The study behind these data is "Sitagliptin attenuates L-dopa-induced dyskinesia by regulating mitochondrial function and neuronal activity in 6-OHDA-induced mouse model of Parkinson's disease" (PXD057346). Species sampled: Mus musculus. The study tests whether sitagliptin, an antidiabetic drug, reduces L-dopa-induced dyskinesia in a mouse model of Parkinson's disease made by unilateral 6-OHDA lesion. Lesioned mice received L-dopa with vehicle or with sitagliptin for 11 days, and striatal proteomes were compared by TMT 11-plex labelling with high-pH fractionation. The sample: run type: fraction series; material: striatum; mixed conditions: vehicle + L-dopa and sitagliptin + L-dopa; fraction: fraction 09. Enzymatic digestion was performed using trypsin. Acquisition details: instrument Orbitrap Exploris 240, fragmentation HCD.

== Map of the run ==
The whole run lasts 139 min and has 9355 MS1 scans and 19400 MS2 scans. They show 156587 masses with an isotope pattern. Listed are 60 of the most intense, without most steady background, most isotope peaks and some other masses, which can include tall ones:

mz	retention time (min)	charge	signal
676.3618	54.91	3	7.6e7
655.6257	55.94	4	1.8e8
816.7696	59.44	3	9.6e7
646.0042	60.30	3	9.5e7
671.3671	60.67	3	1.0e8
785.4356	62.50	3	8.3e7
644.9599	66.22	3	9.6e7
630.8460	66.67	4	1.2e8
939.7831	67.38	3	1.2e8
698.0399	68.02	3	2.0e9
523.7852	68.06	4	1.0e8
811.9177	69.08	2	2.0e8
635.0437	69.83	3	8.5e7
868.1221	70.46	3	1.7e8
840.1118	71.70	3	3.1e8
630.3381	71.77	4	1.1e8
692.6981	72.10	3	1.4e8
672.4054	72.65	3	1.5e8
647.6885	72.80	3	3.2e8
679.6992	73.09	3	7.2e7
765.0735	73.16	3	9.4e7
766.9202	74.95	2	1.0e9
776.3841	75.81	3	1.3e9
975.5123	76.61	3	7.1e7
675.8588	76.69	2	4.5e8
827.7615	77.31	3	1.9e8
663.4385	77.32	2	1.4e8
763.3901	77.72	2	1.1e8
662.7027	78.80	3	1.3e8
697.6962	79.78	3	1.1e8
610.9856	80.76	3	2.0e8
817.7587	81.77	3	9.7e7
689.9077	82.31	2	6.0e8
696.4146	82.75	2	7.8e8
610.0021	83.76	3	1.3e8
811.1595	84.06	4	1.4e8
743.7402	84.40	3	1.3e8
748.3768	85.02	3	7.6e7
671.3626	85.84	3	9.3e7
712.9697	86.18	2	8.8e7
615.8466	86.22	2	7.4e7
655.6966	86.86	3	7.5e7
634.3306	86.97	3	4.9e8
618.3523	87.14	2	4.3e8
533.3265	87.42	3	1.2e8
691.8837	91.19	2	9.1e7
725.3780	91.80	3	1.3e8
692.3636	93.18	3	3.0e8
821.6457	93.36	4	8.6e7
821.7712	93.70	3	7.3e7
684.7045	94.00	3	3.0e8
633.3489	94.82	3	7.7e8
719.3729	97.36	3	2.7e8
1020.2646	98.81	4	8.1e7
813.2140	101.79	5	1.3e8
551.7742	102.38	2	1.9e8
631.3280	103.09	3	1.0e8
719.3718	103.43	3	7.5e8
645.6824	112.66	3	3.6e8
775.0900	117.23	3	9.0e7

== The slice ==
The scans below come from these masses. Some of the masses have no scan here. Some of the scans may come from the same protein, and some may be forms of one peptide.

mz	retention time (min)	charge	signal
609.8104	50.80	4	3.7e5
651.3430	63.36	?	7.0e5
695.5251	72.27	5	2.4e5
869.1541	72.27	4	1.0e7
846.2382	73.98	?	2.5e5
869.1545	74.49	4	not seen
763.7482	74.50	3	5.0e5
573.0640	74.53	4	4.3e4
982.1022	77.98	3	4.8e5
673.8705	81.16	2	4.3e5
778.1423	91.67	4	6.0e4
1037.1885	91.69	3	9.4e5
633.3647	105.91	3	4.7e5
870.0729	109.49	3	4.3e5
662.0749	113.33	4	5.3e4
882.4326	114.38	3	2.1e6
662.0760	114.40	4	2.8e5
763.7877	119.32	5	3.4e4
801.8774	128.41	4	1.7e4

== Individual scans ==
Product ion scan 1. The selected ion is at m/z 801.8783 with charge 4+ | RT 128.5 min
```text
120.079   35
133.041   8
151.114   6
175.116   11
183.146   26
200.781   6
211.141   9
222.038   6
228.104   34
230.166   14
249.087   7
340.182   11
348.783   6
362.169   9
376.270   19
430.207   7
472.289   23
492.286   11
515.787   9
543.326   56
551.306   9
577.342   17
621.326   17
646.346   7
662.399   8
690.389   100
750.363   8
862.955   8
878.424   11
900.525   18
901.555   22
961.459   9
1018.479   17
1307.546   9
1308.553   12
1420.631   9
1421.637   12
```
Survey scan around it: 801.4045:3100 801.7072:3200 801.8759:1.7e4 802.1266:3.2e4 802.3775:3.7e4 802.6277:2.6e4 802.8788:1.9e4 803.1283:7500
First choice: (tmt)-EIAFPIEAC(cam)VTM(ox)LLEC(cam)GM(ox)QEEGLFR - 90%
Protein: Rho GTPase-activating protein 44 (Arhgap44, Q5SSM3)
Fragment matches: 175.116 is y1, 492.286 is y4, 621.326 is y5, 750.363 is y6, 878.424 is y7, 472.289 is b2, 543.326 is b3, 690.389 is b4, 900.525 is b6, 961.459 is y8-CH4SO, 1018.479 is y9-CH4SO, 1307.546 is y11-CH4SO, 1420.631 is y12-CH4SO, 662.399 is a4, 183.146 is internal PI-CO, 211.141 is internal PI, 249.087 is internal TM(ox), 340.182 is internal PIE, 362.169 is internal TM(ox)L, 120.079 is F immonium, 133.041 is C(cam) immonium, 230.166 is intact tag, 1308.553 is y11-CH4SO isotope, 1421.637 is y12-CH4SO isotope

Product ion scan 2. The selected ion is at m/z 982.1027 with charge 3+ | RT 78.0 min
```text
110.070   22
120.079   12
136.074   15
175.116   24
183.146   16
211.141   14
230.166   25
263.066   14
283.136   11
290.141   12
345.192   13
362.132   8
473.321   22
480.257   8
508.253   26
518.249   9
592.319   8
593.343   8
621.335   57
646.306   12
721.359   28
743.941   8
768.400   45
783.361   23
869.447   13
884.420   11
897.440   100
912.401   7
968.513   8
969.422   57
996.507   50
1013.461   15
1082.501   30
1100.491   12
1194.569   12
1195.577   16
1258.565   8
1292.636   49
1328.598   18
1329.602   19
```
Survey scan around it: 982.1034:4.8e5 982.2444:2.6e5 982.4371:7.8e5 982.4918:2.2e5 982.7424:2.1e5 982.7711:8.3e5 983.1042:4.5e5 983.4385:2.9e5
First choice: (tmt)-DYIFEVM(ox)DC(cam)SM(ox)PLIGEHQVEDR - 99%
Protein: Synapsin-2 (Syn2, Q64332)
Fragment matches: 175.116 is y1, 290.141 is y2, 518.249 is y4, 646.306 is y5, 783.361 is y6, 912.401 is y7, 969.422 is y8, 1082.501 is y9, 1195.577 is y10, 1292.636 is y11, 345.192 is b1, 508.253 is b2, 621.335 is b3, 768.400 is b4, 897.440 is b5, 996.507 is b6, 1258.565 is b8, 1194.569 is b8-CH4SO, 480.257 is a2, 593.343 is a3, 869.447 is a5, 968.513 is a6, 183.146 is internal PL-CO, 211.141 is internal PL, 263.066 is internal M(ox)D, 362.132 is internal VM(ox)D, 110.070 is H immonium, 120.079 is F immonium, 136.074 is Y immonium, 230.166 is intact tag

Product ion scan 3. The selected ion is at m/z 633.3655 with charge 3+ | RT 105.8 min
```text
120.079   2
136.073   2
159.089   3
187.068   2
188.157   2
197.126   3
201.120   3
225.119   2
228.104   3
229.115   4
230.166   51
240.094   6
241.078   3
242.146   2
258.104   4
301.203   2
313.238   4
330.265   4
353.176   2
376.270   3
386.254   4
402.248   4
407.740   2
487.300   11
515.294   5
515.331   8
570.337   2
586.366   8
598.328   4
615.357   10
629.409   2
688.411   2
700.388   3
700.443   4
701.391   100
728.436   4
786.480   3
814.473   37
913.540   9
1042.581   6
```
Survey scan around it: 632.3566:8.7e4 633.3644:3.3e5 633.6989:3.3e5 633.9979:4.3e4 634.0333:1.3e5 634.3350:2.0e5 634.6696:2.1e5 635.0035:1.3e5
First choice: (tmt)-ATLADIVEQLQE(-h2o)K(tmt) - 90%
Protein: Spectrin beta chain (Sptbn4, Q8VIE5)
Fragment matches: 376.270 is y1, 487.300 is y2, 615.357 is y3, 728.436 is y4, 301.203 is b1, 402.248 is b2, 515.331 is b3, 586.366 is b4, 701.391 is b5, 814.473 is b6, 913.540 is b7, 1042.581 is b8, 598.328 is y3-NH3, 786.480 is a6, 187.068 is internal AD, 201.120 is internal DI-CO, 229.115 is internal DI, 240.094 is internal QE(-h2o), 242.146 is internal QL, 258.104 is internal EQ, 353.176 is internal LQE(-h2o), 230.166 is intact tag

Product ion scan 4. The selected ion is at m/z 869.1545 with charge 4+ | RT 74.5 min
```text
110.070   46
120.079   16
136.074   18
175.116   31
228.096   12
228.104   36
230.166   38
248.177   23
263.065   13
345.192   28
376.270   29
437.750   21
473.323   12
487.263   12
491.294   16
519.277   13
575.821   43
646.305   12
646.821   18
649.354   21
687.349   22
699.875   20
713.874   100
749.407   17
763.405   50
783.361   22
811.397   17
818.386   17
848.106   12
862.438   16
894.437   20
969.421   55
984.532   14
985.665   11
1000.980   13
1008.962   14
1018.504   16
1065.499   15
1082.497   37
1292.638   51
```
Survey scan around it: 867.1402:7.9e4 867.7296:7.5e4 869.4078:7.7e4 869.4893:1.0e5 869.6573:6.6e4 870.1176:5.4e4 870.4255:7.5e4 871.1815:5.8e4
Relative to scan 2, this peptide measures about 529.30 Da heavier. Recurring here: that scan's b1, y1, y5, y6, y8, y9 and y11.
First choice: (tmt)-DGK(tmt)DYIFEVM(ox)DC(cam)SM(ox)PLIGEHQVEDR - 99%
Protein: Synapsin-2 (Syn2, Q64332)
Fragment matches: 175.116 is y1, 646.305 is y5, 783.361 is y6, 969.421 is y8, 1082.497 is y9, 1292.638 is y11, 646.821 is y11^2+, 345.192 is b1, 437.750 is b4^2+, 519.277 is b5^2+, 575.821 is b6^2+, 649.354 is b7^2+, 713.874 is b8^2+, 763.405 is b9^2+, 894.437 is b11^2+, 1008.962 is b13-H2O^2+, 263.065 is internal M(ox)D, 110.070 is H immonium, 120.079 is F immonium, 136.074 is Y immonium, 230.166 is intact tag

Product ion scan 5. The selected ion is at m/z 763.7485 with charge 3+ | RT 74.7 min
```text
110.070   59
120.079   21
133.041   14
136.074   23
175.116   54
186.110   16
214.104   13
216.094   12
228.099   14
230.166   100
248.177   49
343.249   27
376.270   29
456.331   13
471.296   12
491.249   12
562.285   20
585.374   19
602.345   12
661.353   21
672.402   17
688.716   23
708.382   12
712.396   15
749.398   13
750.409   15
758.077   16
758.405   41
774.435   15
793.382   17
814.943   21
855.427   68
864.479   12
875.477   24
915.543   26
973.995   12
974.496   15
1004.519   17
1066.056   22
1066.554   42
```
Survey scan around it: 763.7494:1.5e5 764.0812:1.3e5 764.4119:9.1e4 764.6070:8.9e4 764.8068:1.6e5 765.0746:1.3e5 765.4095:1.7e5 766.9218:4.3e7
First choice: (tmt)-LLESLRESQETLVATQSR - 99%
Protein: Liprin-alpha 4 (Ppfia4, B8QI36)
Fragment matches: 175.116 is y1, 491.249 is y4, 562.285 is y5, 661.353 is y6, 774.435 is y7, 875.477 is y8, 1004.519 is y9, 973.995 is y17^2+, 343.249 is b1, 456.331 is b2, 585.374 is b3, 672.402 is b4, 471.296 is b6^2+, 758.405 is b11^2+, 814.943 is b12^2+, 864.479 is b13^2+, 749.398 is b11-H2O^2+, 758.077 is parent-NH3^3+, 230.166 is intact tag, 974.496 is y17^2+ isotope

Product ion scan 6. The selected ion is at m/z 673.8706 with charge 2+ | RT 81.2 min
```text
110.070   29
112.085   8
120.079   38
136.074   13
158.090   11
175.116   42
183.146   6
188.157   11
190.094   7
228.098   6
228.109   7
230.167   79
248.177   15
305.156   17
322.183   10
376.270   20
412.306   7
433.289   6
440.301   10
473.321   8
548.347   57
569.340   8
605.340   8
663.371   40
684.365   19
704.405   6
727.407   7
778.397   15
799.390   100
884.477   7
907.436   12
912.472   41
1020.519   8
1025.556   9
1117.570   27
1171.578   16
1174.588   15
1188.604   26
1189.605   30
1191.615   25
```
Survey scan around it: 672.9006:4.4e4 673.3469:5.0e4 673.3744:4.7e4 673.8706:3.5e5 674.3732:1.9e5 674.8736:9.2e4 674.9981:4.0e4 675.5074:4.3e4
First choice: (tmt)-PIEDDLIFR - 99%
Protein: Tripartite motif-containing protein 2 (Trim2, Q9ESN6)
Fragment matches: 175.116 is y1, 322.183 is y2, 548.347 is y4, 663.371 is y5, 778.397 is y6, 907.436 is y7, 1020.519 is y8, 440.301 is b2, 569.340 is b3, 684.365 is b4, 799.390 is b5, 912.472 is b6, 1025.556 is b7, 158.090 is y1-NH3, 305.156 is y2-NH3, 412.306 is a2, 884.477 is a6, 112.085 is R-NH3 immonium, 120.079 is F immonium, 230.167 is intact tag

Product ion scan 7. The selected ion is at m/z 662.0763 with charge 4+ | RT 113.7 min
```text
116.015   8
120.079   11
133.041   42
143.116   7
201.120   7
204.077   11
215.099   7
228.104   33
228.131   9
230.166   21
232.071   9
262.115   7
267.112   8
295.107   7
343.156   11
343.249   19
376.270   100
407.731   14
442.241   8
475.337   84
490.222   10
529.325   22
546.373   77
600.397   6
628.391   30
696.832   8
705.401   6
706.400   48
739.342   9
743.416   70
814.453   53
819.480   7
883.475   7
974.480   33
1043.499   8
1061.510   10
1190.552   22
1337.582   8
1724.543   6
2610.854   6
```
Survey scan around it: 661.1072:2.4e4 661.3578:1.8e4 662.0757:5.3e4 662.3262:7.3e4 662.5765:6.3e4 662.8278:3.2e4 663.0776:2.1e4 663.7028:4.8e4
First choice: (tmt)-LWVDAC(cam)SEM(ox)FGGLDIC(cam)AVK(tmt) - 99%
Protein: Synapsin-2 (Syn2, Q64332)
Fragment matches: 376.270 is y1, 475.337 is y2, 546.373 is y3, 706.400 is y4, 819.480 is y5, 343.249 is b1, 529.325 is b2, 628.391 is b3, 743.416 is b4, 814.453 is b5, 974.480 is b6, 1061.510 is b7, 1190.552 is b8, 1337.582 is b9, 1043.499 is b7-H2O, 600.397 is a3, 204.077 is internal AC(cam)-CO, 215.099 is internal VD, 228.131 is internal GGL, 232.071 is internal AC(cam), 262.115 is internal FGG, 267.112 is internal M(ox)F-CO, 295.107 is internal M(ox)F, 343.156 is internal GGLD, 120.079 is F immonium, 133.041 is C(cam) immonium, 230.166 is intact tag

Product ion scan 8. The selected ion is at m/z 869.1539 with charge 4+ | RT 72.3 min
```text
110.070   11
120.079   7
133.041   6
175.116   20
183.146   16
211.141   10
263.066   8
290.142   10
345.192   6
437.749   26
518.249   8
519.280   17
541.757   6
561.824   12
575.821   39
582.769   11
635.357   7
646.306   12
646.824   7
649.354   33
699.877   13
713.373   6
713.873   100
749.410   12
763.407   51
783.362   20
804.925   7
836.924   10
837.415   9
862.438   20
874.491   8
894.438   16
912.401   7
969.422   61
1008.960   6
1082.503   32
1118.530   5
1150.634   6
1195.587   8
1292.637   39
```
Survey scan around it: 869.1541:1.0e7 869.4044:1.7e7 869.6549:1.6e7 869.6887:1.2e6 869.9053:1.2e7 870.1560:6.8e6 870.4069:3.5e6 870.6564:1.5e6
Same precursor as scan 4, but 2 min earlier. The peaks in common include scan 4's b11^2+, y1, y5, y6, y8, y9, y11 and y11^2+.
First choice: (tmt)-DGK(tmt)DYIFEVM(ox)DC(cam)SM(ox)PLIGEHQVEDR - 99%
Protein: Synapsin-2 (Syn2, Q64332)
Fragment matches: 175.116 is y1, 290.142 is y2, 518.249 is y4, 646.306 is y5, 783.362 is y6, 912.401 is y7, 969.422 is y8, 1082.503 is y9, 541.757 is y9^2+, 1195.587 is y10, 1292.637 is y11, 646.824 is y11^2+, 345.192 is b1, 874.491 is b4, 437.749 is b4^2+, 519.280 is b5^2+, 1150.634 is b6, 575.821 is b6^2+, 649.354 is b7^2+, 713.873 is b8^2+, 763.407 is b9^2+, 836.924 is b10^2+, 894.438 is b11^2+, 1008.960 is b13-H2O^2+, 183.146 is internal PL-CO, 211.141 is internal PL, 263.066 is internal M(ox)D, 110.070 is H immonium, 120.079 is F immonium, 133.041 is C(cam) immonium

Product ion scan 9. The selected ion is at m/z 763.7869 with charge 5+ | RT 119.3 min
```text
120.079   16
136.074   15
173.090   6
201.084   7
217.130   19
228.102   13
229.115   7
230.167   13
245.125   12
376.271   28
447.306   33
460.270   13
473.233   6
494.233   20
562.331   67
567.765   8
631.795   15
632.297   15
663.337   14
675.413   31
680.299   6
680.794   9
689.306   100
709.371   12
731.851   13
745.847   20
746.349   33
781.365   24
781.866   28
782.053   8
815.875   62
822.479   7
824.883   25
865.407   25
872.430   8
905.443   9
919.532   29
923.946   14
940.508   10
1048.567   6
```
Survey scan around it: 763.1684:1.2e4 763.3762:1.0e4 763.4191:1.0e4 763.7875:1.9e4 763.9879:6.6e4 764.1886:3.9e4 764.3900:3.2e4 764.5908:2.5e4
First choice: (tmt)-VENHYDFQDIASVVALTQTYATAEPFIDAK(tmt) - 99%
Protein: Synapsin-2 (Syn2, Q64332)
Fragment matches: 376.271 is y1, 447.306 is y2, 562.331 is y3, 675.413 is y4, 822.479 is y5, 919.532 is y6, 460.270 is y6^2+, 1048.567 is y7, 709.371 is b4, 872.430 is b5, 494.233 is b6^2+, 567.765 is b7^2+, 631.795 is b8^2+, 689.306 is b9^2+, 745.847 is b10^2+, 781.365 is b11^2+, 824.883 is b12^2+, 923.946 is b14^2+, 680.299 is b9-H2O^2+, 680.794 is b9-NH3^2+, 815.875 is b12-H2O^2+, 865.407 is b13-H2O^2+, 173.090 is internal AT, 201.084 is internal AE, 217.130 is internal PF-CO, 229.115 is internal DI, 245.125 is internal PF, 473.233 is internal PFID, 120.079 is F immonium, 136.074 is Y immonium, 230.167 is intact tag, 632.297 is b8^2+ isotope, 746.349 is b10^2+ isotope, 781.866 is b11^2+ isotope

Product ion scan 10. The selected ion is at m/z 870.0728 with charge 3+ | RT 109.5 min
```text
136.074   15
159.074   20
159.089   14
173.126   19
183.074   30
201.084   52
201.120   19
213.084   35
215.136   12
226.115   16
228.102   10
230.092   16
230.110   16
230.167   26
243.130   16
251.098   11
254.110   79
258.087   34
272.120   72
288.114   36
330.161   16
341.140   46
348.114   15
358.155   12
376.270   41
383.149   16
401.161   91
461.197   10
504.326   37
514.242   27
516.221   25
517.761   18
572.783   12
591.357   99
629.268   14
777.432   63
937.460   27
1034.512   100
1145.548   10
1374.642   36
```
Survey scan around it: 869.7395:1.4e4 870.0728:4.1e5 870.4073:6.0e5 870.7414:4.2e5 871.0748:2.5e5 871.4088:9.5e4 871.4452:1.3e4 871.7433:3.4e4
First choice: (ac)-ASAELDYSIEIPDQPC(cam)WSQK(tmt) - 99%
Protein: Transmembrane protein 53 (Tmem53, Q9D0Z3)
Fragment matches: 376.270 is y1, 504.326 is y2, 591.357 is y3, 777.432 is y4, 937.460 is y5, 1034.512 is y6, 517.761 is y6^2+, 1374.642 is y9, 201.084 is b2, 272.120 is b3, 401.161 is b4, 514.242 is b5, 629.268 is b6, 1145.548 is y7-NH3, 572.783 is y7-H2O^2+, 183.074 is b2-H2O, 254.110 is b3-H2O, 383.149 is b4-H2O, 159.074 is internal SA, 173.126 is internal SI-CO, 201.120 is internal SI, 213.084 is internal PD, 215.136 is internal EL-CO, 226.115 is internal QP, 230.092 is internal PC(cam)-CO, 243.130 is internal EL, 251.098 is internal YS, 258.087 is internal PC(cam), 288.114 is internal SAE, 330.161 is internal SIE, 341.140 is internal PDQ, 358.155 is internal ELD, 136.074 is Y immonium, 159.089 is W immonium, 230.167 is intact tag

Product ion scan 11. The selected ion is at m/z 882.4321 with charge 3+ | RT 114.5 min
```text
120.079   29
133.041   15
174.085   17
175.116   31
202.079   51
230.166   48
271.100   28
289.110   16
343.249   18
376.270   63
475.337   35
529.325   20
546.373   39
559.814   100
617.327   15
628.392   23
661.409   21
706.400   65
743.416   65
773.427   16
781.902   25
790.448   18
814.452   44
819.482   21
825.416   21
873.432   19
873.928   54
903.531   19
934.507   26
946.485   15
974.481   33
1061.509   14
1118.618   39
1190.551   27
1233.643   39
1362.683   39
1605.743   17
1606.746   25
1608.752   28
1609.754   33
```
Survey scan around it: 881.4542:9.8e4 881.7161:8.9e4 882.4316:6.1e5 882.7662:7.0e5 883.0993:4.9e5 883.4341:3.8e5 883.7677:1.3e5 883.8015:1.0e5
Same neutral mass as scan 7, at another charge. Shared peaks include scan 7's b6, b7, b8, y1, y2, y3, y4 and y5.
First choice: (tmt)-LWVDAC(cam)SEM(ox)FGGLDIC(cam)AVK(tmt) - 99%
Protein: Synapsin-2 (Syn2, Q64332)
Fragment matches: 376.270 is y1, 475.337 is y2, 546.373 is y3, 706.400 is y4, 819.482 is y5, 934.507 is y6, 343.249 is b1, 529.325 is b2, 628.392 is b3, 743.416 is b4, 814.452 is b5, 974.481 is b6, 1061.509 is b7, 1190.551 is b8, 946.485 is a6, 120.079 is F immonium, 133.041 is C(cam) immonium, 230.166 is intact tag

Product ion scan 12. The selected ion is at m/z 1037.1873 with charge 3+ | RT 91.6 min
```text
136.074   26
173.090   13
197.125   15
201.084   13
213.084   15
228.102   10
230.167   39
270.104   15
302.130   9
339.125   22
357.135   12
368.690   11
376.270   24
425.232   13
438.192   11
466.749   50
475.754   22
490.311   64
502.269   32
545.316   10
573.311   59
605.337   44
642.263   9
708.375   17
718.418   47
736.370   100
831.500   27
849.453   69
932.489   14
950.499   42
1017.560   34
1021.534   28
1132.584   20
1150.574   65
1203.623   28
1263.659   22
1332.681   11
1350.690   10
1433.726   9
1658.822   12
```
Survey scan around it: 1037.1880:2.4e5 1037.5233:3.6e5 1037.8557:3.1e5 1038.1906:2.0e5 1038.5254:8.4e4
First choice: (tmt)-TGNAYLTAELSTPDGSVADGEILDNK(tmt) - 99%
Protein: Tripartite motif-containing protein 2 (Trim2, Q9ESN6)
Fragment matches: 376.270 is y1, 490.311 is y2, 605.337 is y3, 718.418 is y4, 831.500 is y5, 1017.560 is y7, 1132.584 is y8, 1203.623 is y9, 1658.822 is y14, 502.269 is b3, 573.311 is b4, 736.370 is b5, 849.453 is b6, 950.499 is b7, 1021.534 is b8, 1150.574 is b9, 1263.659 is b10, 1350.690 is b11, 932.489 is b7-H2O, 1332.681 is b11-H2O, 1433.726 is b12-H2O, 545.316 is a4, 708.375 is a5, 173.090 is internal TA, 201.084 is internal AE, 213.084 is internal PD, 270.104 is internal PDG, 302.130 is internal TAE, 357.135 is internal PDGS, 136.074 is Y immonium, 230.167 is intact tag

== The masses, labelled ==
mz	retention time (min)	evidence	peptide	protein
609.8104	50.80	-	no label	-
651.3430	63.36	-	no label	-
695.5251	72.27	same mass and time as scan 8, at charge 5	(tmt)-DGK(tmt)DYIFEVM(ox)DC(cam)SM(ox)PLIGEHQVEDR	Syn2
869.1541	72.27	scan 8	(tmt)-DGK(tmt)DYIFEVM(ox)DC(cam)SM(ox)PLIGEHQVEDR	Syn2
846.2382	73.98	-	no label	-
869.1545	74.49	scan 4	(tmt)-DGK(tmt)DYIFEVM(ox)DC(cam)SM(ox)PLIGEHQVEDR	Syn2
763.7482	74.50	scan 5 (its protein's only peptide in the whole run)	(tmt)-LLESLRESQETLVATQSR	Ppfia4 (rests on one peptide)
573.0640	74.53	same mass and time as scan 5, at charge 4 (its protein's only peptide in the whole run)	(tmt)-LLESLRESQETLVATQSR	Ppfia4 (rests on one peptide)
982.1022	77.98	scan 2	(tmt)-DYIFEVM(ox)DC(cam)SM(ox)PLIGEHQVEDR	Syn2
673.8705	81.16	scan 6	(tmt)-PIEDDLIFR	Trim2
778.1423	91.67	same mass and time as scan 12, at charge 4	(tmt)-TGNAYLTAELSTPDGSVADGEILDNK(tmt)	Trim2
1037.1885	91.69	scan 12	(tmt)-TGNAYLTAELSTPDGSVADGEILDNK(tmt)	Trim2
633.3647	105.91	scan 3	(tmt)-ATLADIVEQLQE(-h2o)K(tmt)	Sptbn4
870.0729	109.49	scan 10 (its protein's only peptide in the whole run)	(ac)-ASAELDYSIEIPDQPC(cam)WSQK(tmt)	Tmem53 (rests on one peptide)
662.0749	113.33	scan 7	(tmt)-LWVDAC(cam)SEM(ox)FGGLDIC(cam)AVK(tmt)	Syn2
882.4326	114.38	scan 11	(tmt)-LWVDAC(cam)SEM(ox)FGGLDIC(cam)AVK(tmt)	Syn2
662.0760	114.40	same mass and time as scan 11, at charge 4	(tmt)-LWVDAC(cam)SEM(ox)FGGLDIC(cam)AVK(tmt)	Syn2
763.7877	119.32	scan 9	(tmt)-VENHYDFQDIASVVALTQTYATAEPFIDAK(tmt)	Syn2
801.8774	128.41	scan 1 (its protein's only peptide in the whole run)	(tmt)-EIAFPIEAC(cam)VTM(ox)LLEC(cam)GM(ox)QEEGLFR	Arhgap44 (rests on one peptide)

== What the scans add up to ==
- Scans 2, 4, 7, 8, 9 and 11: 4 peptides of Synapsin-2 (Syn2, Q64332). These scans cover residues 283-312, 356-374 and 380-404 of its 586 residues.
- Scans 6 and 12: 2 peptides of Tripartite motif-containing protein 2 (Trim2, Q9ESN6). These scans cover residues 360-385 and 467-475 of its 744 residues.